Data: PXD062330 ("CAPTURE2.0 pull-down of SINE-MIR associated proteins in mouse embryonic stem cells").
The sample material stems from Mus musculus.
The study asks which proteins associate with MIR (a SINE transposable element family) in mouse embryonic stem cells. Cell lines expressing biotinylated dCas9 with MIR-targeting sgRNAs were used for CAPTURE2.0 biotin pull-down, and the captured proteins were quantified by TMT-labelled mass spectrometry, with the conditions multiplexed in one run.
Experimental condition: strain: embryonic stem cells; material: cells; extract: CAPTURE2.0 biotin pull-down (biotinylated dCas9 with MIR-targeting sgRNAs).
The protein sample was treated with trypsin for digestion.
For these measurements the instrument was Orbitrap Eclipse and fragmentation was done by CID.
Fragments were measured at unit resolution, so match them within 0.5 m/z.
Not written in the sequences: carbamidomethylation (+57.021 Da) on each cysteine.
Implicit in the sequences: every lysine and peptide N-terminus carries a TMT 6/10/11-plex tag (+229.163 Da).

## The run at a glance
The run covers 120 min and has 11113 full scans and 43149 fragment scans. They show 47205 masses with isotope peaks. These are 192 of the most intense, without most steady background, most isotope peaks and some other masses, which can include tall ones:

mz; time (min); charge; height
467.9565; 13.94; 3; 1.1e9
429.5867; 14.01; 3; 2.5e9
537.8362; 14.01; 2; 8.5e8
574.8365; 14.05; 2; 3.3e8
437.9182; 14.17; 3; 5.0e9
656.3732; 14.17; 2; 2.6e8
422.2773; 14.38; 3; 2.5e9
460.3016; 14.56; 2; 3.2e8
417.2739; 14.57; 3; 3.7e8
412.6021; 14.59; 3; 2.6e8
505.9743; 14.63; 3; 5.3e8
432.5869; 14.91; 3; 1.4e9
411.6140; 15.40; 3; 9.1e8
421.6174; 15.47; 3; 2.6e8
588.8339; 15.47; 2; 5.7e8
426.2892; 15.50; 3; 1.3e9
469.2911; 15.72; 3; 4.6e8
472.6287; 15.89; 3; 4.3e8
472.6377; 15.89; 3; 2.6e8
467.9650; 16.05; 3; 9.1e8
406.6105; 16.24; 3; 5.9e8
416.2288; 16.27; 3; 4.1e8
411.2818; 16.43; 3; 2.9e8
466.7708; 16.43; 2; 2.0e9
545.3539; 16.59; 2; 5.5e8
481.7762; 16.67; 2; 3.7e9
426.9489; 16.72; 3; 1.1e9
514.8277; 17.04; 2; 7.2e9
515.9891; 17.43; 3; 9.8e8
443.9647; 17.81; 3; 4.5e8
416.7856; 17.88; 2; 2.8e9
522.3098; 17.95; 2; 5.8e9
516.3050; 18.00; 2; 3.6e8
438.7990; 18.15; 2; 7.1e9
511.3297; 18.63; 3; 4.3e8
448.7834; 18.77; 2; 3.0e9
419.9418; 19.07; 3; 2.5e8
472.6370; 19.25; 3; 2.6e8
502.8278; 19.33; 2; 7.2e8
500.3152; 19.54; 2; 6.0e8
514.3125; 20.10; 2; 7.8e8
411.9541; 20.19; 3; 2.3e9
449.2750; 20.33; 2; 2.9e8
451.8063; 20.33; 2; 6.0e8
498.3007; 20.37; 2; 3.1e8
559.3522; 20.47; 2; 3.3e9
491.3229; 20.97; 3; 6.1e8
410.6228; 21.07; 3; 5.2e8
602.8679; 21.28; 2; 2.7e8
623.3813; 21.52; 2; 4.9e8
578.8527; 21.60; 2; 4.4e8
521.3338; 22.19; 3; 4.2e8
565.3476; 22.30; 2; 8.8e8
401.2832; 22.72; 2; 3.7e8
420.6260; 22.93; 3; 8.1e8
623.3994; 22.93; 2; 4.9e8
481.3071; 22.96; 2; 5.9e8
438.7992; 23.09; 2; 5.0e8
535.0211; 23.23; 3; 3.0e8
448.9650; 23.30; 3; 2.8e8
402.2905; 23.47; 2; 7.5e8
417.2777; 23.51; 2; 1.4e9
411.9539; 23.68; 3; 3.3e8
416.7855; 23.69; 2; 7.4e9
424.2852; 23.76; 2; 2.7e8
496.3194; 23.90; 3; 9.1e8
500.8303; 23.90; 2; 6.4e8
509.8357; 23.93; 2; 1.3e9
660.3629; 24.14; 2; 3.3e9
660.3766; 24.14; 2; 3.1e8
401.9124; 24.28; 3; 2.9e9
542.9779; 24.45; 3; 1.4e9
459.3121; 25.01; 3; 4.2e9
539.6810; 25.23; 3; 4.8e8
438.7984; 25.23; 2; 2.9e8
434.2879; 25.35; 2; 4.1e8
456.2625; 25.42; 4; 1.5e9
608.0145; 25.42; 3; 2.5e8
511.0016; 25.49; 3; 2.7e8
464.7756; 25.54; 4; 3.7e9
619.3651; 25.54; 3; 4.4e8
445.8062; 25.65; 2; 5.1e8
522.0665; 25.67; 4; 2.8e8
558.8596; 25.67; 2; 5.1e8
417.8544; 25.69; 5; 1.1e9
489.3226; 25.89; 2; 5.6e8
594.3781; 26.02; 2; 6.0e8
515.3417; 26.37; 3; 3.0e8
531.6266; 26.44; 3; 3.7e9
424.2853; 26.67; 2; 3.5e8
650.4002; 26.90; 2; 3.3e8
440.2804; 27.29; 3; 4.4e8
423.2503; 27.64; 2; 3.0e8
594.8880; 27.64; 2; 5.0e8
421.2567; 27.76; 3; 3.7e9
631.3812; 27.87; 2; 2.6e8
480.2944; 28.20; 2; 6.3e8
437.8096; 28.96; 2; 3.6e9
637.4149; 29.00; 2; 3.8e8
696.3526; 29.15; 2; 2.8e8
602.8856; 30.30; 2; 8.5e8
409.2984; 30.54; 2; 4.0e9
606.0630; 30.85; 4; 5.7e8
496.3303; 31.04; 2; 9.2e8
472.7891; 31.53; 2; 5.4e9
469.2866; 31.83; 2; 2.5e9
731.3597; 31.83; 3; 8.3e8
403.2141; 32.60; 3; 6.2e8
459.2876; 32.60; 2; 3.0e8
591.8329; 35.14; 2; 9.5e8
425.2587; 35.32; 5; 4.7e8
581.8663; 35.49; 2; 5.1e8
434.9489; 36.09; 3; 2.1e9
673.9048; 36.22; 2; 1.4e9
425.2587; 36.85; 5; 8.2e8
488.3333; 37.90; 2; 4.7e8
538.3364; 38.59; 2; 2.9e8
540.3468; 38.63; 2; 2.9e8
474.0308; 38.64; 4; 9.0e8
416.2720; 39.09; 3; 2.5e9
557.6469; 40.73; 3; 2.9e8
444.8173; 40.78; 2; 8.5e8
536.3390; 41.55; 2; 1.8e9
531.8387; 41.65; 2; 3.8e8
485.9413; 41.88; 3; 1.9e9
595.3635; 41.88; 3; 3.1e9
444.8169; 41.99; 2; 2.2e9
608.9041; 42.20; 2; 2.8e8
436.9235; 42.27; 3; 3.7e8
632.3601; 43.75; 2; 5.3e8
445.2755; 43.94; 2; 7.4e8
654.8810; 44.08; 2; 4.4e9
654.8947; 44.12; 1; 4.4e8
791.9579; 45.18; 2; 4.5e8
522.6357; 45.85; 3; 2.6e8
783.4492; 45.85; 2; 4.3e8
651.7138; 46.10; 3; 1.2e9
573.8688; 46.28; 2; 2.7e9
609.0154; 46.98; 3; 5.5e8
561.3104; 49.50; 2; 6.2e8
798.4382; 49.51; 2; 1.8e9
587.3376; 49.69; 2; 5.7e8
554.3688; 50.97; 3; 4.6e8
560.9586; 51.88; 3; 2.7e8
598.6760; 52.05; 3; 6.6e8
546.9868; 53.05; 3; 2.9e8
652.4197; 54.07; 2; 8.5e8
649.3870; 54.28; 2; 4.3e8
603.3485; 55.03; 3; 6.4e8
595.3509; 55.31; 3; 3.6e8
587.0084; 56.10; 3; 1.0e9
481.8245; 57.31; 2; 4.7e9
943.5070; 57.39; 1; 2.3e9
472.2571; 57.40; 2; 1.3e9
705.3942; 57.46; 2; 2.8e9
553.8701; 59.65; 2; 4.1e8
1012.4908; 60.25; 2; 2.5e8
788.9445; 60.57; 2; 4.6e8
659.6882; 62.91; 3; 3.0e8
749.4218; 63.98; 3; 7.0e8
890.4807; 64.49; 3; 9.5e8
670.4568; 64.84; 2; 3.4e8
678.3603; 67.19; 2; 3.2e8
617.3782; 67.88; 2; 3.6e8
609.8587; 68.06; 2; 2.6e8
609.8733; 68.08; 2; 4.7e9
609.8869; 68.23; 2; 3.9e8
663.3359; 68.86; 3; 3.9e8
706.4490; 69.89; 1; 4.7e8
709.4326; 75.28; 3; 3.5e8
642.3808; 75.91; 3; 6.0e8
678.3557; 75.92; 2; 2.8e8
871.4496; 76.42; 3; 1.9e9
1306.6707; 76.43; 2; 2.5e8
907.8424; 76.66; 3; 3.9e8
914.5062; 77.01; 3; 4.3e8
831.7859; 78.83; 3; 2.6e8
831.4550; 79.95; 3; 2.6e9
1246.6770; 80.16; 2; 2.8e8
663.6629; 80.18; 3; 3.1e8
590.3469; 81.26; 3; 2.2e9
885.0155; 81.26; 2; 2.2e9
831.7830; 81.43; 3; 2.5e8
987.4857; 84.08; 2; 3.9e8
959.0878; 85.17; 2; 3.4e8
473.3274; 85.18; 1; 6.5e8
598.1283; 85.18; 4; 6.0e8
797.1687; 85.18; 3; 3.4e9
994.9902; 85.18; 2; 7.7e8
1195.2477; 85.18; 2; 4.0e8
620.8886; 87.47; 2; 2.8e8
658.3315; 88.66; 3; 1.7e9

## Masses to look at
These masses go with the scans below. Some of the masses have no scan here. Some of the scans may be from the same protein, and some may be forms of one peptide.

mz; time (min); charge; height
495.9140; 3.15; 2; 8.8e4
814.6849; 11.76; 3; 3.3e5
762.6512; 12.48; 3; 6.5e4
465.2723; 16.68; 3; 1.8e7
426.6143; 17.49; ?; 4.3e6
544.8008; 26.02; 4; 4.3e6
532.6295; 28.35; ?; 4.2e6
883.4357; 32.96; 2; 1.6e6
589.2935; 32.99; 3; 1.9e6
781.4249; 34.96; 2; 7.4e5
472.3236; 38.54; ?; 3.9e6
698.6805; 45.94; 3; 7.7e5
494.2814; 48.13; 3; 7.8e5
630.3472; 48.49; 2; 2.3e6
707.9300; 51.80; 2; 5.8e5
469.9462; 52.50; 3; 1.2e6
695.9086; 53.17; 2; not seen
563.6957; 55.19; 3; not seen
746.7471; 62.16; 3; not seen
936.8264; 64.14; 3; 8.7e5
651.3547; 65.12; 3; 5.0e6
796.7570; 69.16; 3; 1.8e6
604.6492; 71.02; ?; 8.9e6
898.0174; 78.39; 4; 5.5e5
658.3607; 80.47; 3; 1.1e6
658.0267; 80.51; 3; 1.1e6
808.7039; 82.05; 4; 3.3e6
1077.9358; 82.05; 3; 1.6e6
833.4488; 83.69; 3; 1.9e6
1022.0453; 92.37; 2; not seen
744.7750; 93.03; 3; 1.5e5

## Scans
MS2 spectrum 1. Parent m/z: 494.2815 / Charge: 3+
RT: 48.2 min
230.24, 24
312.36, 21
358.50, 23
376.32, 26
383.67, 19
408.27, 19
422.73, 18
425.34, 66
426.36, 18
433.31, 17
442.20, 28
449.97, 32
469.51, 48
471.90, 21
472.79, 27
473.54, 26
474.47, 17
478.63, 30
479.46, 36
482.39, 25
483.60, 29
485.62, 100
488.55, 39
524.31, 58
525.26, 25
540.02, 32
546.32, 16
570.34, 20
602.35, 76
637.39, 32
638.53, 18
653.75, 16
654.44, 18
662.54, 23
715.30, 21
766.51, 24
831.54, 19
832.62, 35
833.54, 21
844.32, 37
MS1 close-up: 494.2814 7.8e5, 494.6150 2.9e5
Leading candidate: DQEIELVIHR (0.99)
Source protein: Centrosomal protein of 131 kDa (Cep131, Q62036)
Peak identities:
230.24, 24 = unknown
312.36, 21 = y2
358.50, 23 = unknown
376.32, 26 = unknown
383.67, 19 = y6++
408.27, 19 = y3-NH3
422.73, 18 = b5++
425.34, 66 = y3
426.36, 18 = y3 isotope
433.31, 17 = unknown
442.20, 28 = unknown
449.97, 32 = unknown
469.51, 48 = unknown
471.90, 21 = unknown
472.79, 27 = unknown
473.54, 26 = unknown
474.47, 17 = unknown
478.63, 30 = unknown
479.46, 36 = b6++
482.39, 25 = unknown
483.60, 29 = unknown
485.62, 100 = unknown
488.55, 39 = prec-H2O+++
524.31, 58 = y4
525.26, 25 = y4 isotope
540.02, 32 = unknown
546.32, 16 = unknown
570.34, 20 = unknown
602.35, 76 = b3
637.39, 32 = y5
638.53, 18 = unknown
653.75, 16 = b9++
654.44, 18 = unknown
662.54, 23 = unknown
715.30, 21 = b4
766.51, 24 = y6
831.54, 19 = unknown
832.62, 35 = unknown
833.54, 21 = unknown
844.32, 37 = b5

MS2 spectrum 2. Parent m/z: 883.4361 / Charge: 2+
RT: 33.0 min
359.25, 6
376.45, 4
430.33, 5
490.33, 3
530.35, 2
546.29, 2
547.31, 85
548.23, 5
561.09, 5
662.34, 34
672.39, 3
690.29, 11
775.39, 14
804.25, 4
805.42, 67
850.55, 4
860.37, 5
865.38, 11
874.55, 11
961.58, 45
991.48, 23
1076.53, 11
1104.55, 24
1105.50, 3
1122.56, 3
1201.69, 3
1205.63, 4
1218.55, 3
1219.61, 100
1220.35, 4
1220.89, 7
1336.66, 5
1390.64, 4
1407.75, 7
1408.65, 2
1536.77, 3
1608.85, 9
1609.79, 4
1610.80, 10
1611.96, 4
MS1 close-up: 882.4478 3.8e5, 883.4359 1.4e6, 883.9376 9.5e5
Leading candidate: EAMEDGEIDGNK (0.99)
Source protein: Nucleolin (Ncl, P09405)
Peak identities:
359.25, 6 = unknown
376.45, 4 = y1
430.33, 5 = b2
490.33, 3 = y2
530.35, 2 = y3-NH3
546.29, 2 = unknown
547.31, 85 = y3
548.23, 5 = y3 isotope
561.09, 5 = unknown
662.34, 34 = y4
672.39, 3 = b4-H2O
690.29, 11 = b4
775.39, 14 = y5
804.25, 4 = unknown
805.42, 67 = b5
850.55, 4 = unknown
860.37, 5 = unknown
865.38, 11 = unknown
874.55, 11 = prec-H2O++
961.58, 45 = y7
991.48, 23 = b7
1076.53, 11 = y8
1104.55, 24 = b8
1105.50, 3 = b8 isotope
1122.56, 3 = unknown
1201.69, 3 = b9-H2O
1205.63, 4 = y9
1218.55, 3 = unknown
1219.61, 100 = b9
1220.35, 4 = unknown
1220.89, 7 = unknown
1336.66, 5 = y10
1390.64, 4 = unknown
1407.75, 7 = y11
1408.65, 2 = y11 isotope
1536.77, 3 = unknown
1608.85, 9 = unknown
1609.79, 4 = unknown
1610.80, 10 = unknown
1611.96, 4 = unknown

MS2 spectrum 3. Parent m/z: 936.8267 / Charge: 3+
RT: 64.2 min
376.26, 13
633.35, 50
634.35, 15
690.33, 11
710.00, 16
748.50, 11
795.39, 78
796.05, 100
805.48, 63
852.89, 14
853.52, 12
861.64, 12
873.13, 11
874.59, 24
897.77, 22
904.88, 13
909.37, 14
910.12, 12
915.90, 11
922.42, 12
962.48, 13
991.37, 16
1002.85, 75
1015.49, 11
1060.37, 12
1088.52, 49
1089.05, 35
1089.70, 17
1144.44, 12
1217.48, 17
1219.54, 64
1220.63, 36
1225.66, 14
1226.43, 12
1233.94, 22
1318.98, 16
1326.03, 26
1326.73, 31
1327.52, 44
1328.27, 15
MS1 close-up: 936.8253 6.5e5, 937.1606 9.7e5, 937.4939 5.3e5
Relative to scan 2, this peptide measures about 1042.60 Da heavier. Recurring here: scan 2's b4, b5, b7, b9 and y1.
Leading candidate: EAMEDGEIDGNKVTLDWAK (0.99)
Source protein: Nucleolin (Ncl, P09405)
Peak identities:
376.26, 13 = y1
633.35, 50 = y3
634.35, 15 = y3 isotope
690.33, 11 = b4
710.00, 16 = y8++
748.50, 11 = y4
795.39, 78 = y10++
796.05, 100 = unknown
805.48, 63 = b5
852.89, 14 = y11++
853.52, 12 = unknown
861.64, 12 = y5
873.13, 11 = unknown
874.59, 24 = b12++
897.77, 22 = unknown
904.88, 13 = unknown
909.37, 14 = y12++
910.12, 12 = unknown
915.90, 11 = unknown
922.42, 12 = unknown
962.48, 13 = y6
991.37, 16 = b7
1002.85, 75 = y14++
1015.49, 11 = unknown
1060.37, 12 = y15++
1088.52, 49 = b16++
1089.05, 35 = unknown
1089.70, 17 = unknown
1144.44, 12 = unknown
1217.48, 17 = unknown
1219.54, 64 = b9
1220.63, 36 = b9 isotope
1225.66, 14 = y18++
1226.43, 12 = unknown
1233.94, 22 = unknown
1318.98, 16 = unknown
1326.03, 26 = unknown
1326.73, 31 = unknown
1327.52, 44 = unknown
1328.27, 15 = unknown

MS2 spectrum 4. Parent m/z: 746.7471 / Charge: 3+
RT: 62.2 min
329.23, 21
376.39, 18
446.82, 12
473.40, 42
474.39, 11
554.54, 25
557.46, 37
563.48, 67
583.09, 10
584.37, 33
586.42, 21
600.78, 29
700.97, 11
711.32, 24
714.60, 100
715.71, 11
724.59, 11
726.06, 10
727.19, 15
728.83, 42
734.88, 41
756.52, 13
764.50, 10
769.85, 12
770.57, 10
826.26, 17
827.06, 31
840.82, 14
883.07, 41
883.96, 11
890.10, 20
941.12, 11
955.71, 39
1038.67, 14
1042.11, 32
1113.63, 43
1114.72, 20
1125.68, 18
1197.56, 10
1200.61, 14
Leading candidate: GLALPASAQSPSTLDSALGPR (0.90)
Source protein: Centrosomal protein of 131 kDa (Cep131, Q62036)
Peak identities:
329.23, 21 = y3
376.39, 18 = unknown
446.82, 12 = unknown
473.40, 42 = unknown
474.39, 11 = unknown
554.54, 25 = b10-H2O++
557.46, 37 = y11++
563.48, 67 = b10++
583.09, 10 = unknown
584.37, 33 = b4
586.42, 21 = unknown
600.78, 29 = y12++
700.97, 11 = unknown
711.32, 24 = unknown
714.60, 100 = unknown
715.71, 11 = unknown
724.59, 11 = unknown
726.06, 10 = unknown
727.19, 15 = unknown
728.83, 42 = unknown
734.88, 41 = unknown
756.52, 13 = unknown
764.50, 10 = unknown
769.85, 12 = unknown
770.57, 10 = y16-H2O++
826.26, 17 = unknown
827.06, 31 = unknown
840.82, 14 = unknown
883.07, 41 = unknown
883.96, 11 = unknown
890.10, 20 = b17-H2O++
941.12, 11 = unknown
955.71, 39 = b18++
1038.67, 14 = b9
1042.11, 32 = unknown
1113.63, 43 = y11
1114.72, 20 = y11 isotope
1125.68, 18 = b10
1197.56, 10 = unknown
1200.61, 14 = y12

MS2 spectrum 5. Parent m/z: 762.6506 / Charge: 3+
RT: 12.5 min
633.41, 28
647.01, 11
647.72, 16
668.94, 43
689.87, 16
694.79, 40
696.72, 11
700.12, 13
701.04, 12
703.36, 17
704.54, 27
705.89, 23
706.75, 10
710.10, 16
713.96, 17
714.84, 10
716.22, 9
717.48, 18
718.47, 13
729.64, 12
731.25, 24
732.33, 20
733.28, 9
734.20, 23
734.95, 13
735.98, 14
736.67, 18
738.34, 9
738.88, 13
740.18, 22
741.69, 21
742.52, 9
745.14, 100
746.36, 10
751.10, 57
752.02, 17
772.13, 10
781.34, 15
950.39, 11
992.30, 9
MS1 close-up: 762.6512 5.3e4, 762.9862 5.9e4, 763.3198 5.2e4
Leading candidate: ENDTDSEDNSSETSNQER (0.60)
Source protein: Cullin-4B (Cul4b, A2A432), if the peptide is right
Peak identities:
633.41, 28 = y5
647.01, 11 = unknown
647.72, 16 = unknown
668.94, 43 = b10++
689.87, 16 = unknown
694.79, 40 = unknown
696.72, 11 = unknown
700.12, 13 = unknown
701.04, 12 = unknown
703.36, 17 = unknown
704.54, 27 = unknown
705.89, 23 = unknown
706.75, 10 = unknown
710.10, 16 = unknown
713.96, 17 = unknown
714.84, 10 = unknown
716.22, 9 = unknown
717.48, 18 = unknown
718.47, 13 = unknown
729.64, 12 = unknown
731.25, 24 = unknown
732.33, 20 = unknown
733.28, 9 = unknown
734.20, 23 = y6
734.95, 13 = unknown
735.98, 14 = unknown
736.67, 18 = unknown
738.34, 9 = unknown
738.88, 13 = unknown
740.18, 22 = unknown
741.69, 21 = unknown
742.52, 9 = unknown
745.14, 100 = unknown
746.36, 10 = unknown
751.10, 57 = unknown
752.02, 17 = unknown
772.13, 10 = unknown
781.34, 15 = unknown
950.39, 11 = y8
992.30, 9 = unknown

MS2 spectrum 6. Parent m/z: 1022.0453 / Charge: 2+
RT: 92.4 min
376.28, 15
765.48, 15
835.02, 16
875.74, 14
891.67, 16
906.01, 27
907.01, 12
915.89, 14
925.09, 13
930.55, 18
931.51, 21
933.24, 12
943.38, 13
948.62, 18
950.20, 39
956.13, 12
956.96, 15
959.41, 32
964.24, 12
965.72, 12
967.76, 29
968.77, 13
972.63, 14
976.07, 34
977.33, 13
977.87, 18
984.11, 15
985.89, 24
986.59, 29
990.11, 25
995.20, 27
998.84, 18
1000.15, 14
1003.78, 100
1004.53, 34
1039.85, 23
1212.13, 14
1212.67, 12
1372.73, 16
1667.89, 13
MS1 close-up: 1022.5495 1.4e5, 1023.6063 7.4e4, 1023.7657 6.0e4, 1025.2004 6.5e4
Leading candidate: LQSIMTFLDEMEK (0.90)
Source protein: Centrosomal protein of 131 kDa (Cep131, Q62036)
Peak identities:
376.28, 15 = y1
765.48, 15 = y4
835.02, 16 = unknown
875.74, 14 = unknown
891.67, 16 = unknown
906.01, 27 = unknown
907.01, 12 = unknown
915.89, 14 = unknown
925.09, 13 = unknown
930.55, 18 = unknown
931.51, 21 = unknown
933.24, 12 = unknown
943.38, 13 = unknown
948.62, 18 = unknown
950.20, 39 = unknown
956.13, 12 = unknown
956.96, 15 = unknown
959.41, 32 = unknown
964.24, 12 = unknown
965.72, 12 = unknown
967.76, 29 = unknown
968.77, 13 = unknown
972.63, 14 = unknown
976.07, 34 = unknown
977.33, 13 = unknown
977.87, 18 = unknown
984.11, 15 = unknown
985.89, 24 = unknown
986.59, 29 = unknown
990.11, 25 = unknown
995.20, 27 = unknown
998.84, 18 = unknown
1000.15, 14 = unknown
1003.78, 100 = unknown
1004.53, 34 = unknown
1039.85, 23 = unknown
1212.13, 14 = unknown
1212.67, 12 = unknown
1372.73, 16 = y9
1667.89, 13 = b12

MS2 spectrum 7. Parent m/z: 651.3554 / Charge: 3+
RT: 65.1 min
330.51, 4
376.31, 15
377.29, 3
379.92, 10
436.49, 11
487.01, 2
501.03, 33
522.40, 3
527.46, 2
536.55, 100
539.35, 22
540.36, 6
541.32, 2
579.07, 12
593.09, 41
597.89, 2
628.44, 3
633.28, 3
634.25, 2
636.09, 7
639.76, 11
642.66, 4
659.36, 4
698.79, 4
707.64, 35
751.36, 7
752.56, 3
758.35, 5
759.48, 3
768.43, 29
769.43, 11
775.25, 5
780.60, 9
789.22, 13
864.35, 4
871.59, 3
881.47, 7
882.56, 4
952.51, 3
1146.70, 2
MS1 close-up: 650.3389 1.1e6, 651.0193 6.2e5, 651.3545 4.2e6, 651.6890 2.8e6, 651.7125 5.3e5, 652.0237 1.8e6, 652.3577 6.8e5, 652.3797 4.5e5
Leading candidate: YEHVLEALNDYK (0.99)
Source protein: Metal-response element-binding transcription factor 2 (Mtf2, Q02395)
Peak identities:
330.51, 4 = unknown
376.31, 15 = y1
377.29, 3 = y1 isotope
379.92, 10 = b4++
436.49, 11 = b5++
487.01, 2 = unknown
501.03, 33 = b6++
522.40, 3 = unknown
527.46, 2 = b7-H2O++
536.55, 100 = b7++
539.35, 22 = y2
540.36, 6 = y2 isotope
541.32, 2 = unknown
579.07, 12 = unknown
593.09, 41 = b8++
597.89, 2 = y8++
628.44, 3 = unknown
633.28, 3 = unknown
634.25, 2 = unknown
636.09, 7 = unknown
639.76, 11 = unknown
642.66, 4 = unknown
659.36, 4 = b3
698.79, 4 = unknown
707.64, 35 = b10++
751.36, 7 = y4-NH3
752.56, 3 = y4-NH3 isotope
758.35, 5 = b4
759.48, 3 = b4 isotope
768.43, 29 = y4
769.43, 11 = y4 isotope
775.25, 5 = unknown
780.60, 9 = y11++
789.22, 13 = b11++
864.35, 4 = unknown
871.59, 3 = b5
881.47, 7 = y5
882.56, 4 = y5 isotope
952.51, 3 = y6
1146.70, 2 = unknown

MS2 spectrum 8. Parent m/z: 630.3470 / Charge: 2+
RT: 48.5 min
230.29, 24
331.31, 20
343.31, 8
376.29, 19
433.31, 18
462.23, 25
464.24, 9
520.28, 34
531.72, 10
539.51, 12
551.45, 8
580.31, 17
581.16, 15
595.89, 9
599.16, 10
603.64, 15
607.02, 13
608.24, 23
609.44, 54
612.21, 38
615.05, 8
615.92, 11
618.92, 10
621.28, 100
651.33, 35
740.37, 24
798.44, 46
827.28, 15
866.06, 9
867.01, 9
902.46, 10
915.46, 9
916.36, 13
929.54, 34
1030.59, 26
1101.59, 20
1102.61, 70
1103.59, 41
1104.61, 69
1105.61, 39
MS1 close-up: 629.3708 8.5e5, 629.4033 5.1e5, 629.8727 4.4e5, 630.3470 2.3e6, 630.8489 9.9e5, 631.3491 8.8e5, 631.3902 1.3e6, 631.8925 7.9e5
Leading candidate: TMFMSGK (0.99)
Source protein: Metal-response element-binding transcription factor 2 (Mtf2, Q02395)
Peak identities:
230.29, 24 = unknown
331.31, 20 = b1
343.31, 8 = unknown
376.29, 19 = y1
433.31, 18 = y2
462.23, 25 = b2
464.24, 9 = unknown
520.28, 34 = y3
531.72, 10 = unknown
539.51, 12 = unknown
551.45, 8 = unknown
580.31, 17 = unknown
581.16, 15 = unknown
595.89, 9 = unknown
599.16, 10 = unknown
603.64, 15 = unknown
607.02, 13 = unknown
608.24, 23 = unknown
609.44, 54 = b3
612.21, 38 = unknown
615.05, 8 = unknown
615.92, 11 = unknown
618.92, 10 = unknown
621.28, 100 = prec-H2O++
651.33, 35 = y4
740.37, 24 = b4
798.44, 46 = y5
827.28, 15 = b5
866.06, 9 = unknown
867.01, 9 = unknown
902.46, 10 = unknown
915.46, 9 = unknown
916.36, 13 = unknown
929.54, 34 = y6
1030.59, 26 = unknown
1101.59, 20 = unknown
1102.61, 70 = unknown
1103.59, 41 = unknown
1104.61, 69 = unknown
1105.61, 39 = unknown

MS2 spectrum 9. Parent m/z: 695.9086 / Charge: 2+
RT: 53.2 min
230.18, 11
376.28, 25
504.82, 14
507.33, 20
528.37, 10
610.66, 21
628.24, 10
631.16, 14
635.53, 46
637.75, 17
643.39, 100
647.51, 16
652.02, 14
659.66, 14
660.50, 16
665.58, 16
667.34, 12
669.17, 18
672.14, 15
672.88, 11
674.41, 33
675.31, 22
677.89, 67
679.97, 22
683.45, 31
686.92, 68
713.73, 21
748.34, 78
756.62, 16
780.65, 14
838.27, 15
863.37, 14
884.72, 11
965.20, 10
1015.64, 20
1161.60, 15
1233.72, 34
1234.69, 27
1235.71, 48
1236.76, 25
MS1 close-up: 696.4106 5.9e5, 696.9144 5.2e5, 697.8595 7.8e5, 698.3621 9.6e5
Leading candidate: GLQDLGAMK (0.99)
Source protein: Cullin-4B (Cul4b, A2A432)
Peak identities:
230.18, 11 = unknown
376.28, 25 = y1
504.82, 14 = unknown
507.33, 20 = y2
528.37, 10 = b3
610.66, 21 = unknown
628.24, 10 = unknown
631.16, 14 = unknown
635.53, 46 = y4
637.75, 17 = unknown
643.39, 100 = b4
647.51, 16 = unknown
652.02, 14 = unknown
659.66, 14 = unknown
660.50, 16 = unknown
665.58, 16 = unknown
667.34, 12 = unknown
669.17, 18 = unknown
672.14, 15 = unknown
672.88, 11 = unknown
674.41, 33 = unknown
675.31, 22 = unknown
677.89, 67 = unknown
679.97, 22 = unknown
683.45, 31 = unknown
686.92, 68 = prec-H2O++
713.73, 21 = unknown
748.34, 78 = y5
756.62, 16 = b5
780.65, 14 = unknown
838.27, 15 = unknown
863.37, 14 = y6
884.72, 11 = b7
965.20, 10 = unknown
1015.64, 20 = b8
1161.60, 15 = unknown
1233.72, 34 = unknown
1234.69, 27 = unknown
1235.71, 48 = unknown
1236.76, 25 = unknown

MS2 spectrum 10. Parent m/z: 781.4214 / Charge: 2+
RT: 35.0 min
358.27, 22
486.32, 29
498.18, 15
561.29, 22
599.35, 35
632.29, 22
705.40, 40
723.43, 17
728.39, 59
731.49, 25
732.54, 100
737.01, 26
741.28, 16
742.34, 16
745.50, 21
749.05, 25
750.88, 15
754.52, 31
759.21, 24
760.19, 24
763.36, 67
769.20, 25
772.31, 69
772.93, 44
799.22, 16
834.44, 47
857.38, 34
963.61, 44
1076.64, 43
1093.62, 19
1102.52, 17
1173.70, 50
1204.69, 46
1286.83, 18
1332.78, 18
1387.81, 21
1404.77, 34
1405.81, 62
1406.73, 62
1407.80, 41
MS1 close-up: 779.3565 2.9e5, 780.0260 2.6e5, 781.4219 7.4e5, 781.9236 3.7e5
Leading candidate: QQLEESSAALTR (0.99)
Source protein: Centrosomal protein of 131 kDa (Cep131, Q62036)
Peak identities:
358.27, 22 = b1
486.32, 29 = b2
498.18, 15 = unknown
561.29, 22 = unknown
599.35, 35 = b3
632.29, 22 = unknown
705.40, 40 = y7
723.43, 17 = unknown
728.39, 59 = b4
731.49, 25 = unknown
732.54, 100 = unknown
737.01, 26 = unknown
741.28, 16 = unknown
742.34, 16 = unknown
745.50, 21 = unknown
749.05, 25 = unknown
750.88, 15 = unknown
754.52, 31 = unknown
759.21, 24 = unknown
760.19, 24 = unknown
763.36, 67 = unknown
769.20, 25 = unknown
772.31, 69 = prec-H2O++
772.93, 44 = unknown
799.22, 16 = unknown
834.44, 47 = y8
857.38, 34 = b5
963.61, 44 = y9
1076.64, 43 = y10
1093.62, 19 = unknown
1102.52, 17 = b8
1173.70, 50 = b9
1204.69, 46 = y11
1286.83, 18 = b10
1332.78, 18 = unknown
1387.81, 21 = b11
1404.77, 34 = unknown
1405.81, 62 = unknown
1406.73, 62 = unknown
1407.80, 41 = unknown

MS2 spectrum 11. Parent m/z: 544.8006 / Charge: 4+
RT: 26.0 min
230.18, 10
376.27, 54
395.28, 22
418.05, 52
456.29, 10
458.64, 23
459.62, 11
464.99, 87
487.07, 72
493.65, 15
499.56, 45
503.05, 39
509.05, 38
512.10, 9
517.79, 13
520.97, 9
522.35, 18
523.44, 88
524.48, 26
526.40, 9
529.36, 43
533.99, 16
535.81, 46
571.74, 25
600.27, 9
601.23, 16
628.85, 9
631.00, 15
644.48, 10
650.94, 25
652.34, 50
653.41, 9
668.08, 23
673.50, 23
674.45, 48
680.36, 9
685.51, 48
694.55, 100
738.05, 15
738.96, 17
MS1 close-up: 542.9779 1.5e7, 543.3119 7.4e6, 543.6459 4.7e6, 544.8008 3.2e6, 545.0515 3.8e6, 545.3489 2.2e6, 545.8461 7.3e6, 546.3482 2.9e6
Leading candidate: AEKEPEGTSHEFK (0.99)
Source protein: Metal-response element-binding transcription factor 2 (Mtf2, Q02395)
Peak identities:
230.18, 10 = unknown
376.27, 54 = y1
395.28, 22 = y4++
418.05, 52 = unknown
456.29, 10 = unknown
458.64, 23 = unknown
459.62, 11 = unknown
464.99, 87 = unknown
487.07, 72 = unknown
493.65, 15 = unknown
499.56, 45 = unknown
503.05, 39 = unknown
509.05, 38 = b10+++ or y7-H2O++
512.10, 9 = unknown
517.79, 13 = y7++
520.97, 9 = unknown
522.35, 18 = unknown
523.44, 88 = y2
524.48, 26 = y2 isotope
526.40, 9 = unknown
529.36, 43 = unknown
533.99, 16 = unknown
535.81, 46 = unknown
571.74, 25 = b6++
600.27, 9 = b7++
601.23, 16 = b12+++
628.85, 9 = unknown
631.00, 15 = y9++
644.48, 10 = unknown
650.94, 25 = b8++
652.34, 50 = y3
653.41, 9 = y3 isotope
668.08, 23 = unknown
673.50, 23 = unknown
674.45, 48 = unknown
680.36, 9 = unknown
685.51, 48 = unknown
694.55, 100 = b9++
738.05, 15 = unknown
738.96, 17 = unknown

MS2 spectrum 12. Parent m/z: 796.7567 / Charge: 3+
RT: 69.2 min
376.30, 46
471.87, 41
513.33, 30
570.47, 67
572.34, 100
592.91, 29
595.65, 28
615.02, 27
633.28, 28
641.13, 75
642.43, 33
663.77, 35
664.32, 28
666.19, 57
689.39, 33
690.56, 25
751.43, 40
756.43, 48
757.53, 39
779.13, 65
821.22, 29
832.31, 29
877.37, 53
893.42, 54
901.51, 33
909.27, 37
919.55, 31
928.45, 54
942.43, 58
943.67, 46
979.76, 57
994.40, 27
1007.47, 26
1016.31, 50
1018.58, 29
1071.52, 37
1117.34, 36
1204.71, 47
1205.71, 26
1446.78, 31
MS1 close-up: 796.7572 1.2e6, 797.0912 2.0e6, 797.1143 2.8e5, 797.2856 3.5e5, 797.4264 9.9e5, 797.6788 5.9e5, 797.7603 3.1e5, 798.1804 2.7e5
Leading candidate: QTLPYSVADLEWDAGHK (0.99)
Source protein: Metal-response element-binding transcription factor 2 (Mtf2, Q02395)
Peak identities:
376.30, 46 = y1
471.87, 41 = y6++
513.33, 30 = y2
570.47, 67 = y3
572.34, 100 = b3
592.91, 29 = y8++
595.65, 28 = unknown
615.02, 27 = unknown
633.28, 28 = unknown
641.13, 75 = unknown
642.43, 33 = unknown
663.77, 35 = unknown
664.32, 28 = unknown
666.19, 57 = unknown
689.39, 33 = unknown
690.56, 25 = unknown
751.43, 40 = unknown
756.43, 48 = y5
757.53, 39 = unknown
779.13, 65 = y12++
821.22, 29 = unknown
832.31, 29 = unknown
877.37, 53 = unknown
893.42, 54 = unknown
901.51, 33 = unknown
909.27, 37 = y14++
919.55, 31 = b6
928.45, 54 = unknown
942.43, 58 = y6
943.67, 46 = unknown
979.76, 57 = unknown
994.40, 27 = unknown
1007.47, 26 = unknown
1016.31, 50 = y16++
1018.58, 29 = b7
1071.52, 37 = y7
1117.34, 36 = unknown
1204.71, 47 = b9
1205.71, 26 = b9 isotope
1446.78, 31 = b11

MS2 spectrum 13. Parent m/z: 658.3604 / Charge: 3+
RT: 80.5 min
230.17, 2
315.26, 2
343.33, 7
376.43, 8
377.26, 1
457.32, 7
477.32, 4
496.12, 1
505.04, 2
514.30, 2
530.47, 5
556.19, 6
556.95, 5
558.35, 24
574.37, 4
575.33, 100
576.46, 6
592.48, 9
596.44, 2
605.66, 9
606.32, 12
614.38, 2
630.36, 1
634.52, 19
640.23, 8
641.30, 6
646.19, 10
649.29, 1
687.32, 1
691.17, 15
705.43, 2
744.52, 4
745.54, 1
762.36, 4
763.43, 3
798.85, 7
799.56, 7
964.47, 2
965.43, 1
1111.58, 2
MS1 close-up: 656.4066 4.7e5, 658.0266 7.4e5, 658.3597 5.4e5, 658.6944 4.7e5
Leading candidate: FEDTLEFVGIDTK isolated at M+1 (0.99)
Source protein: Cullin-4B (Cul4b, A2A432)
Peak identities:
230.17, 2 = unknown
315.26, 2 = unknown
343.33, 7 = unknown
376.43, 8 = y1
377.26, 1 = unknown
457.32, 7 = unknown
477.32, 4 = y2
496.12, 1 = unknown
505.04, 2 = unknown
514.30, 2 = unknown
530.47, 5 = unknown
556.19, 6 = b7++
556.95, 5 = unknown
558.35, 24 = unknown
574.37, 4 = y3-H2O
575.33, 100 = y3-NH3
576.46, 6 = y3-NH3 isotope
592.48, 9 = y3
596.44, 2 = unknown
605.66, 9 = b8++
606.32, 12 = unknown
614.38, 2 = unknown
630.36, 1 = unknown
634.52, 19 = b9++
640.23, 8 = unknown
641.30, 6 = unknown
646.19, 10 = unknown
649.29, 1 = unknown
687.32, 1 = unknown
691.17, 15 = b10++
705.43, 2 = unknown
744.52, 4 = y5-H2O
745.54, 1 = y5-H2O isotope
762.36, 4 = y5
763.43, 3 = y5 isotope
798.85, 7 = unknown
799.56, 7 = unknown
964.47, 2 = b6
965.43, 1 = b6 isotope
1111.58, 2 = b7

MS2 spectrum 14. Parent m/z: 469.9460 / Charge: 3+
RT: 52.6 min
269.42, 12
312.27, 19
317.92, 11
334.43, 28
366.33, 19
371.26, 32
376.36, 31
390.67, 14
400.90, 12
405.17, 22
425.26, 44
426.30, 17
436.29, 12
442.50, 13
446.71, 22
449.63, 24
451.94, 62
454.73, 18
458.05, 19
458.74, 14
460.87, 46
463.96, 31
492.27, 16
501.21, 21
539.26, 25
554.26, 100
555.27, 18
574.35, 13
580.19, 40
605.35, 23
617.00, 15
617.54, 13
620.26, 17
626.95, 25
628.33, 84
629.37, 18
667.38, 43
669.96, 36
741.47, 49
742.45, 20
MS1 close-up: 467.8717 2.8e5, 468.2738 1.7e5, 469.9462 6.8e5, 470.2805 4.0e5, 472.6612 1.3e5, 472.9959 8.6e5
Leading candidate: LGGGNLLELHR (0.99)
Source protein: Centrosomal protein of 131 kDa (Cep131, Q62036)
Peak identities:
269.42, 12 = unknown
312.27, 19 = unknown
317.92, 11 = unknown
334.43, 28 = y5++
366.33, 19 = unknown
371.26, 32 = b6++
376.36, 31 = unknown
390.67, 14 = y6++
400.90, 12 = unknown
405.17, 22 = unknown
425.26, 44 = y3
426.30, 17 = y3 isotope
436.29, 12 = unknown
442.50, 13 = unknown
446.71, 22 = unknown
449.63, 24 = unknown
451.94, 62 = unknown
454.73, 18 = unknown
458.05, 19 = unknown
458.74, 14 = unknown
460.87, 46 = unknown
463.96, 31 = prec-H2O+++
492.27, 16 = b8++
501.21, 21 = unknown
539.26, 25 = unknown
554.26, 100 = y4
555.27, 18 = y4 isotope
574.35, 13 = unknown
580.19, 40 = unknown
605.35, 23 = unknown
617.00, 15 = unknown
617.54, 13 = b10++
620.26, 17 = unknown
626.95, 25 = unknown
628.33, 84 = b5
629.37, 18 = b5 isotope
667.38, 43 = y5
669.96, 36 = unknown
741.47, 49 = b6
742.45, 20 = b6 isotope

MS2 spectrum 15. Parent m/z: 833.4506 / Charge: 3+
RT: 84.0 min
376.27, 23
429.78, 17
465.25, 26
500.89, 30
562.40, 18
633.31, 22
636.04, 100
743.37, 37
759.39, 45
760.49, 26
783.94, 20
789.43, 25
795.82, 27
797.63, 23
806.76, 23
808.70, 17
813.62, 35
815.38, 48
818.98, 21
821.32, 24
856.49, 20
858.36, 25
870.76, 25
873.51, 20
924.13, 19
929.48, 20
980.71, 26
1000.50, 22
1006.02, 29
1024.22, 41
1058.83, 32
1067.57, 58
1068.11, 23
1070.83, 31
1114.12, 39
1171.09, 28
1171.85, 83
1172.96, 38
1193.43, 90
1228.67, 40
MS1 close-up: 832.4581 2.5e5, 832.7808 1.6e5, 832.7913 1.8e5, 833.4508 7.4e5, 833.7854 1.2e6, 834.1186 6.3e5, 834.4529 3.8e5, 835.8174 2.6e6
Leading candidate: EEAAEVAALDVANIISSTGRPR (0.99)
Source protein: HIRA-interacting protein 3 (Hirip3, Q8BLH7)
Peak identities:
376.27, 23 = unknown
429.78, 17 = b6++
465.25, 26 = b7++
500.89, 30 = unknown
562.40, 18 = unknown
633.31, 22 = unknown
636.04, 100 = y12++
743.37, 37 = unknown
759.39, 45 = b5
760.49, 26 = y7
783.94, 20 = unknown
789.43, 25 = unknown
795.82, 27 = unknown
797.63, 23 = unknown
806.76, 23 = unknown
808.70, 17 = unknown
813.62, 35 = b14++
815.38, 48 = unknown
818.98, 21 = unknown
821.32, 24 = y16++
856.49, 20 = y8-NH3
858.36, 25 = b6
870.76, 25 = y17++
873.51, 20 = y8
924.13, 19 = unknown
929.48, 20 = b7
980.71, 26 = unknown
1000.50, 22 = b8
1006.02, 29 = y20++
1024.22, 41 = unknown
1058.83, 32 = unknown
1067.57, 58 = unknown
1068.11, 23 = unknown
1070.83, 31 = y21++
1114.12, 39 = b20++
1171.09, 28 = unknown
1171.85, 83 = unknown
1172.96, 38 = unknown
1193.43, 90 = unknown
1228.67, 40 = b10

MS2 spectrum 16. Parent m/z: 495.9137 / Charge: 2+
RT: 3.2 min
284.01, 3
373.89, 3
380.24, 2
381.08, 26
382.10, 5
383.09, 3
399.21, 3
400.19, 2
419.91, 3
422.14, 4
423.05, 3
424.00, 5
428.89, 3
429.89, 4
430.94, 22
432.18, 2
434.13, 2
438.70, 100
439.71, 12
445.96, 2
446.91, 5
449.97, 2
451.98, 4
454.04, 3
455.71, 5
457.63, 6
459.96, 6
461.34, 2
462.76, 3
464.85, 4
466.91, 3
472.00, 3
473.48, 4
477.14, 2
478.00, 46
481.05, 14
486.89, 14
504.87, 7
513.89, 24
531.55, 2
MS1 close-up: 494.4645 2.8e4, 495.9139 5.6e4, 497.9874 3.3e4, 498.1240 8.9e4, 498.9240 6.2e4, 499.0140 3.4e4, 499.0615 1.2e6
Leading candidate: unknown

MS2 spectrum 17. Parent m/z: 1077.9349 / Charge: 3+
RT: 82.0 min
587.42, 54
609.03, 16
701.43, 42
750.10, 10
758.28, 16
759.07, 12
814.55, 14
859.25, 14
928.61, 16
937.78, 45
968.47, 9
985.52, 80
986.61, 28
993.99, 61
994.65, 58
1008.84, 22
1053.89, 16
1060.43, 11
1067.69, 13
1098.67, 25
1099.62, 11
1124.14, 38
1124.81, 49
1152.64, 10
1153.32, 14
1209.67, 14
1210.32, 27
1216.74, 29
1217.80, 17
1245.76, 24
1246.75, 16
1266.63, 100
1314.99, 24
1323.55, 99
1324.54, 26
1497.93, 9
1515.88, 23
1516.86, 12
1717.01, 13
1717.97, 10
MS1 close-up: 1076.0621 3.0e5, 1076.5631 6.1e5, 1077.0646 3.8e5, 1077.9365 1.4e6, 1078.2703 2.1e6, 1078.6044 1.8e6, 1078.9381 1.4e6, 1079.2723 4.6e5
Leading candidate: QKVEGSEPTTPFNLFIGNLNPNK (0.99)
Source protein: Nucleolin (Ncl, P09405)
Peak identities:
587.42, 54 = y3
609.03, 16 = b7++
701.43, 42 = y4
750.10, 10 = unknown
758.28, 16 = unknown
759.07, 12 = unknown
814.55, 14 = y5 or b3
859.25, 14 = y13++
928.61, 16 = y6
937.78, 45 = b13++
968.47, 9 = unknown
985.52, 80 = y7
986.61, 28 = y7 isotope
993.99, 61 = b14++
994.65, 58 = unknown
1008.84, 22 = y16++
1053.89, 16 = unknown
1060.43, 11 = unknown
1067.69, 13 = b15++
1098.67, 25 = y8
1099.62, 11 = y8 isotope
1124.14, 38 = b16++
1124.81, 49 = unknown
1152.64, 10 = b17++
1153.32, 14 = unknown
1209.67, 14 = y20++ or b18++
1210.32, 27 = unknown
1216.74, 29 = b7
1217.80, 17 = b7 isotope
1245.76, 24 = y9
1246.75, 16 = y9 isotope
1266.63, 100 = b19++
1314.99, 24 = unknown
1323.55, 99 = b20++
1324.54, 26 = unknown
1497.93, 9 = b10-H2O
1515.88, 23 = b10
1516.86, 12 = b10 isotope
1717.01, 13 = y13
1717.97, 10 = y13 isotope

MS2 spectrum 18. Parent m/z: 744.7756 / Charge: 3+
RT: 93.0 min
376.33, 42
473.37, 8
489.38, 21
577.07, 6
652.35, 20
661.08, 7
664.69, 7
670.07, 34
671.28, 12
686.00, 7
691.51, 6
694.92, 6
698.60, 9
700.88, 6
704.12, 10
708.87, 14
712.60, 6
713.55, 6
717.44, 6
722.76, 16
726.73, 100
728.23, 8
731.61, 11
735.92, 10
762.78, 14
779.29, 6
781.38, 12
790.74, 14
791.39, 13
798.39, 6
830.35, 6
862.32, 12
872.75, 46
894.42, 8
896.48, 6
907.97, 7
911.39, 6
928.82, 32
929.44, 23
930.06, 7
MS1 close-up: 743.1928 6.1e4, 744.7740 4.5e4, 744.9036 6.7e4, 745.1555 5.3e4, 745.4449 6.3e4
Leading candidate: GGVQVLLQQWIEYIK (0.99)
Source protein: Cullin-4B (Cul4b, A2A432)
Peak identities:
376.33, 42 = y1
473.37, 8 = unknown
489.38, 21 = y2
577.07, 6 = b9++
652.35, 20 = y3
661.08, 7 = unknown
664.69, 7 = unknown
670.07, 34 = b10++
671.28, 12 = unknown
686.00, 7 = unknown
691.51, 6 = unknown
694.92, 6 = unknown
698.60, 9 = unknown
700.88, 6 = unknown
704.12, 10 = unknown
708.87, 14 = unknown
712.60, 6 = unknown
713.55, 6 = unknown
717.44, 6 = unknown
722.76, 16 = unknown
726.73, 100 = b11++
728.23, 8 = unknown
731.61, 11 = unknown
735.92, 10 = unknown
762.78, 14 = unknown
779.29, 6 = unknown
781.38, 12 = y4
790.74, 14 = b12++
791.39, 13 = unknown
798.39, 6 = unknown
830.35, 6 = unknown
862.32, 12 = unknown
872.75, 46 = b13++
894.42, 8 = y5
896.48, 6 = b7
907.97, 7 = unknown
911.39, 6 = unknown
928.82, 32 = b14++
929.44, 23 = unknown
930.06, 7 = unknown

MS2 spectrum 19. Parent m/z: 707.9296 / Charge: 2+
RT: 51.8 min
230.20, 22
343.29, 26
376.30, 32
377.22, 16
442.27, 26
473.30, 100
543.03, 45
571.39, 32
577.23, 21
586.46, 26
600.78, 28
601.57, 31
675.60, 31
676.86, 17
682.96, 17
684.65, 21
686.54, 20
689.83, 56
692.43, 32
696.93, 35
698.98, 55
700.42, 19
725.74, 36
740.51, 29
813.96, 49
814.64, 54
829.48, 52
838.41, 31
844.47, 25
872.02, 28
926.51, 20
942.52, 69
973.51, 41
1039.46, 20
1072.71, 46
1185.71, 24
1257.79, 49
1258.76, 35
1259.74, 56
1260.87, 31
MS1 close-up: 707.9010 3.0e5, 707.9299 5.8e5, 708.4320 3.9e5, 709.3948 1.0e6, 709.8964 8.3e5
Leading candidate: LVEEELPK (0.99)
Source protein: HIRA-interacting protein 3 (Hirip3, Q8BLH7)
Peak identities:
230.20, 22 = unknown
343.29, 26 = b1
376.30, 32 = y1
377.22, 16 = unknown
442.27, 26 = b2
473.30, 100 = y2
543.03, 45 = unknown
571.39, 32 = b3
577.23, 21 = unknown
586.46, 26 = y3
600.78, 28 = unknown
601.57, 31 = unknown
675.60, 31 = unknown
676.86, 17 = unknown
682.96, 17 = unknown
684.65, 21 = unknown
686.54, 20 = unknown
689.83, 56 = unknown
692.43, 32 = unknown
696.93, 35 = unknown
698.98, 55 = prec-H2O++
700.42, 19 = b4
725.74, 36 = unknown
740.51, 29 = unknown
813.96, 49 = unknown
814.64, 54 = unknown
829.48, 52 = b5
838.41, 31 = unknown
844.47, 25 = y5
872.02, 28 = unknown
926.51, 20 = unknown
942.52, 69 = b6
973.51, 41 = y6
1039.46, 20 = b7
1072.71, 46 = y7
1185.71, 24 = unknown
1257.79, 49 = unknown
1258.76, 35 = unknown
1259.74, 56 = unknown
1260.87, 31 = unknown

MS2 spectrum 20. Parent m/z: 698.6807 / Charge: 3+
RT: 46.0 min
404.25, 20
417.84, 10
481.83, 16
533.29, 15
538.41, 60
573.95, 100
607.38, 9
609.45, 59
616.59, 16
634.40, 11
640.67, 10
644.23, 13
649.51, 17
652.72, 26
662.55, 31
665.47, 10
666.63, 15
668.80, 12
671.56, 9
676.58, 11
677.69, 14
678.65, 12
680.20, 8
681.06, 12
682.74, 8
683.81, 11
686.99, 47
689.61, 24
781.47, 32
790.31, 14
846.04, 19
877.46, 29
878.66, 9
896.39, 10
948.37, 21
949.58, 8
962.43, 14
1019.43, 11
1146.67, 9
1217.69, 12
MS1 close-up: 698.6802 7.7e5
Leading candidate: QEFAEQLAASQEETQR (0.99)
Source protein: Centrosomal protein of 131 kDa (Cep131, Q62036)
Peak identities:
404.25, 20 = y3
417.84, 10 = unknown
481.83, 16 = unknown
533.29, 15 = y4
538.41, 60 = b7++
573.95, 100 = b8++
607.38, 9 = unknown
609.45, 59 = b9++
616.59, 16 = unknown
634.40, 11 = b3
640.67, 10 = unknown
644.23, 13 = unknown
649.51, 17 = unknown
652.72, 26 = b10++
662.55, 31 = y5
665.47, 10 = unknown
666.63, 15 = unknown
668.80, 12 = unknown
671.56, 9 = unknown
676.58, 11 = unknown
677.69, 14 = unknown
678.65, 12 = unknown
680.20, 8 = unknown
681.06, 12 = unknown
682.74, 8 = unknown
683.81, 11 = unknown
686.99, 47 = unknown
689.61, 24 = unknown
781.47, 32 = b12++
790.31, 14 = y6
846.04, 19 = b13++
877.46, 29 = y7
878.66, 9 = y7 isotope
896.39, 10 = b14++
948.37, 21 = y8
949.58, 8 = unknown
962.43, 14 = b6
1019.43, 11 = y9
1146.67, 9 = b8
1217.69, 12 = b9

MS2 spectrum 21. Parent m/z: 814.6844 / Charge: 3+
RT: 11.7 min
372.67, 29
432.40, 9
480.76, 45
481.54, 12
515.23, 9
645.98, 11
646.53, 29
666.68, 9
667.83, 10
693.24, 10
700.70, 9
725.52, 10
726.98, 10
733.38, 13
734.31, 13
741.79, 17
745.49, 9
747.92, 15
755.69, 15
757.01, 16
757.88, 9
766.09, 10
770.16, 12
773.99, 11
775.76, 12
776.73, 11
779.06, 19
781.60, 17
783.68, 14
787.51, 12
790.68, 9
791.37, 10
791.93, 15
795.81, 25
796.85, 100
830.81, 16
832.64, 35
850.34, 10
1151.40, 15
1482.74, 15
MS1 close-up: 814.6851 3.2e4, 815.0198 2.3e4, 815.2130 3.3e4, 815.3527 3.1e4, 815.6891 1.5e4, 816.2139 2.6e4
Leading candidate: RENDTDSEDNSSETSNQER (0.90)
Source protein: Cullin-4B (Cul4b, A2A432)
Peak identities:
372.67, 29 = b4++
432.40, 9 = y7++ or y3
480.76, 45 = b6++
481.54, 12 = unknown
515.23, 9 = b2
645.98, 11 = unknown
646.53, 29 = b9++
666.68, 9 = unknown
667.83, 10 = unknown
693.24, 10 = unknown
700.70, 9 = unknown
725.52, 10 = unknown
726.98, 10 = unknown
733.38, 13 = unknown
734.31, 13 = unknown
741.79, 17 = y13++
745.49, 9 = unknown
747.92, 15 = unknown
755.69, 15 = unknown
757.01, 16 = unknown
757.88, 9 = unknown
766.09, 10 = unknown
770.16, 12 = unknown
773.99, 11 = unknown
775.76, 12 = unknown
776.73, 11 = unknown
779.06, 19 = unknown
781.60, 17 = unknown
783.68, 14 = unknown
787.51, 12 = unknown
790.68, 9 = unknown
791.37, 10 = unknown
791.93, 15 = unknown
795.81, 25 = unknown
796.85, 100 = unknown
830.81, 16 = unknown
832.64, 35 = unknown
850.34, 10 = unknown
1151.40, 15 = y10
1482.74, 15 = y13

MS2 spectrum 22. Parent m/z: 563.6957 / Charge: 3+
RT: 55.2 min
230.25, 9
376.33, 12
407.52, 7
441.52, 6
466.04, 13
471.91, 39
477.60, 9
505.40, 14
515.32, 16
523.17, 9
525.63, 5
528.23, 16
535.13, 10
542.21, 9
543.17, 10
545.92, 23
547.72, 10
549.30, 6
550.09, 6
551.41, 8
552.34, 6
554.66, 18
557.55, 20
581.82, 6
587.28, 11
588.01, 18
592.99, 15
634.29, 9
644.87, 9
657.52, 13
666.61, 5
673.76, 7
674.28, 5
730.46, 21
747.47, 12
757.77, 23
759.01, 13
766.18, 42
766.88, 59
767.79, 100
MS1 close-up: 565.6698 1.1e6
Leading candidate: LKLELEEK (0.99)
Source protein: Centrosomal protein of 131 kDa (Cep131, Q62036) (or a close relative)
Peak identities:
230.25, 9 = unknown
376.33, 12 = y1
407.52, 7 = b3++
441.52, 6 = unknown
466.04, 13 = unknown
471.91, 39 = b4++
477.60, 9 = unknown
505.40, 14 = y2
515.32, 16 = unknown
523.17, 9 = unknown
525.63, 5 = unknown
528.23, 16 = unknown
535.13, 10 = unknown
542.21, 9 = unknown
543.17, 10 = unknown
545.92, 23 = unknown
547.72, 10 = unknown
549.30, 6 = unknown
550.09, 6 = unknown
551.41, 8 = unknown
552.34, 6 = unknown
554.66, 18 = unknown
557.55, 20 = unknown
581.82, 6 = unknown
587.28, 11 = unknown
588.01, 18 = unknown
592.99, 15 = b6++
634.29, 9 = y3
644.87, 9 = unknown
657.52, 13 = b7++
666.61, 5 = unknown
673.76, 7 = unknown
674.28, 5 = y7++
730.46, 21 = unknown
747.47, 12 = y4
757.77, 23 = unknown
759.01, 13 = unknown
766.18, 42 = unknown
766.88, 59 = unknown
767.79, 100 = unknown

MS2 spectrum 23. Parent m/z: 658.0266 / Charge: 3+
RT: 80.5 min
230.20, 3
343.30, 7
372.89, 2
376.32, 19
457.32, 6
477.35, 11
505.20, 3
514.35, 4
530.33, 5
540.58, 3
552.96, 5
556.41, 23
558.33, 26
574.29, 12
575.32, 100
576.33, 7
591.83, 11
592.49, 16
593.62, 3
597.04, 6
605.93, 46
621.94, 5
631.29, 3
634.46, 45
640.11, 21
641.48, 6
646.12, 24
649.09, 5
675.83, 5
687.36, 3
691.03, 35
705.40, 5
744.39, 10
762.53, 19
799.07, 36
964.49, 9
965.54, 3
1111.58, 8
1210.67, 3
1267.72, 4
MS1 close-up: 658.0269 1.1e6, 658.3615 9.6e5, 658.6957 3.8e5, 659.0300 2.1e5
Leading candidate: FEDTLEFVGIDTK (0.99)
Source protein: Cullin-4B (Cul4b, A2A432)
Peak identities:
230.20, 3 = unknown
343.30, 7 = unknown
372.89, 2 = unknown
376.32, 19 = y1
457.32, 6 = unknown
477.35, 11 = y2
505.20, 3 = unknown
514.35, 4 = unknown
530.33, 5 = unknown
540.58, 3 = unknown
552.96, 5 = unknown
556.41, 23 = b7++
558.33, 26 = unknown
574.29, 12 = y3-H2O
575.32, 100 = y3-NH3
576.33, 7 = y3-NH3 isotope
591.83, 11 = unknown
592.49, 16 = y3
593.62, 3 = y3 isotope
597.04, 6 = b8-H2O++
605.93, 46 = b8++
621.94, 5 = unknown
631.29, 3 = unknown
634.46, 45 = b9++
640.11, 21 = unknown
641.48, 6 = unknown
646.12, 24 = unknown
649.09, 5 = unknown
675.83, 5 = unknown
687.36, 3 = unknown
691.03, 35 = b10++
705.40, 5 = y4
744.39, 10 = y5-H2O
762.53, 19 = y5
799.07, 36 = b12++
964.49, 9 = b6
965.54, 3 = b6 isotope
1111.58, 8 = b7
1210.67, 3 = b8
1267.72, 4 = b9

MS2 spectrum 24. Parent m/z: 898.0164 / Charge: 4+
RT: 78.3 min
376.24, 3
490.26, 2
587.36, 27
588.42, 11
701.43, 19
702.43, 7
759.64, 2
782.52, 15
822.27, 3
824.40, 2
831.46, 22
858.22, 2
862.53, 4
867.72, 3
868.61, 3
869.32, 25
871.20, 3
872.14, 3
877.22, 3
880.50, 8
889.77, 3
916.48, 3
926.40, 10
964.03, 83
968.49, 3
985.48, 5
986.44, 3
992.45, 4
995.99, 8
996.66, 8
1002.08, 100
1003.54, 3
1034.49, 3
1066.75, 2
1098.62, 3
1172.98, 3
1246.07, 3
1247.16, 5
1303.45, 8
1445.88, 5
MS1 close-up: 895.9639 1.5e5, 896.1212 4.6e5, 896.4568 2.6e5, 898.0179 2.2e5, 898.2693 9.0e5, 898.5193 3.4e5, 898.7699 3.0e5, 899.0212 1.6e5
Relative to scan 17, this peptide measures about 357.25 Da heavier. Recurring here: that scan's y4 and y8. Moved by the same mass, divided by the ion's charge: scan 17's b14++ to 1172.98 (b15++ here).
Leading candidate: KQKVEGSEPTTPFNLFIGNLNPNK (0.90)
Source protein: Nucleolin (Ncl, P09405)
Peak identities:
376.24, 3 = y1
490.26, 2 = y2
587.36, 27 = y3 or b1
588.42, 11 = unknown
701.43, 19 = y4
702.43, 7 = y4 isotope
759.64, 2 = unknown
782.52, 15 = b15+++
822.27, 3 = unknown
824.40, 2 = unknown
831.46, 22 = b16+++
858.22, 2 = unknown
862.53, 4 = unknown
867.72, 3 = unknown
868.61, 3 = unknown
869.32, 25 = b17+++
871.20, 3 = unknown
872.14, 3 = unknown
877.22, 3 = unknown
880.50, 8 = unknown
889.77, 3 = unknown
916.48, 3 = unknown
926.40, 10 = unknown
964.03, 83 = b20+++
968.49, 3 = y7-NH3
985.48, 5 = unknown
986.44, 3 = unknown
992.45, 4 = unknown
995.99, 8 = unknown
996.66, 8 = unknown
1002.08, 100 = unknown
1003.54, 3 = unknown
1034.49, 3 = unknown
1066.75, 2 = unknown
1098.62, 3 = y8
1172.98, 3 = b15++
1246.07, 3 = unknown
1247.16, 5 = unknown
1303.45, 8 = unknown
1445.88, 5 = unknown

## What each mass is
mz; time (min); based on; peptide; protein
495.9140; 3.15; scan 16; unlabelled; -
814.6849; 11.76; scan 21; RENDTDSEDNSSETSNQER; Cul4b
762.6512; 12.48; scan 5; ENDTDSEDNSSETSNQER (uncertain); Cul4b, if the peptide is right
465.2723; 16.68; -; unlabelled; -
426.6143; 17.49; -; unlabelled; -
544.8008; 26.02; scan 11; AEKEPEGTSHEFK; Mtf2
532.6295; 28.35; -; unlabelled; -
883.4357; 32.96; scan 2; EAMEDGEIDGNK; Ncl
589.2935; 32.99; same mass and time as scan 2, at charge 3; EAMEDGEIDGNK; Ncl
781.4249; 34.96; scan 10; QQLEESSAALTR; Cep131
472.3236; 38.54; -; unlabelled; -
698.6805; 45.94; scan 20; QEFAEQLAASQEETQR; Cep131
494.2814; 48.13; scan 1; DQEIELVIHR; Cep131
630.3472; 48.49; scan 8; TMFMSGK; Mtf2
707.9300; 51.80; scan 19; LVEEELPK; Hirip3
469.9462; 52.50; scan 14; LGGGNLLELHR; Cep131
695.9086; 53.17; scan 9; GLQDLGAMK; Cul4b
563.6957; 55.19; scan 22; LKLELEEK; Cep131 (or a close relative)
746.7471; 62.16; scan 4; GLALPASAQSPSTLDSALGPR; Cep131
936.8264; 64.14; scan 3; EAMEDGEIDGNKVTLDWAK; Ncl
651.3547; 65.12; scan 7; YEHVLEALNDYK; Mtf2
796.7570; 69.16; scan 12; QTLPYSVADLEWDAGHK; Mtf2
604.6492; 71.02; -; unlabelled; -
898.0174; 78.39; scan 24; KQKVEGSEPTTPFNLFIGNLNPNK; Ncl
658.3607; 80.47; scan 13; FEDTLEFVGIDTK isolated at M+1; Cul4b
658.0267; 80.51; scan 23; FEDTLEFVGIDTK; Cul4b
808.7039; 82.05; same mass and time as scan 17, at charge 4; QKVEGSEPTTPFNLFIGNLNPNK; Ncl
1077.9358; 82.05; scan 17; QKVEGSEPTTPFNLFIGNLNPNK; Ncl
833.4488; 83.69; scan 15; EEAAEVAALDVANIISSTGRPR; Hirip3
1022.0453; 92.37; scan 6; LQSIMTFLDEMEK; Cep131
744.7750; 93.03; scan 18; GGVQVLLQQWIEYIK; Cul4b

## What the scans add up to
- Scans 1, 4, 6, 10, 14, 20 and 22: 7 peptides of Centrosomal protein of 131 kDa (Cep131, Q62036). These scans cover residues 135-155, 302-312, 511-523, 553-560, 800-811, 874-883 and 979-994 of its 1060 residues. 1 of the peptides could also come from a close relative.
- Scans 2, 3, 17 and 24: 4 peptides of Nucleolin (Ncl, P09405). These scans cover residues 297-320 and 625-643 of its 707 residues.
- Scans 7, 8, 11 and 12: 4 peptides of Metal-response element-binding transcription factor 2 (Mtf2, Q02395). These scans cover residues 180-196, 317-335 and 361-373 of its 593 residues.
- Scans 9, 13, 18, 21 and 23: 4 peptides of Cullin-4B (Cul4b, A2A432). These scans cover residues 11-29, 63-71, 175-187 and 542-556 of its 970 residues. Scan 5 may belong here too.
- Scans 15 and 19: 2 peptides of HIRA-interacting protein 3 (Hirip3, Q8BLH7). These scans cover residues 53-60 and 530-551 of its 601 residues.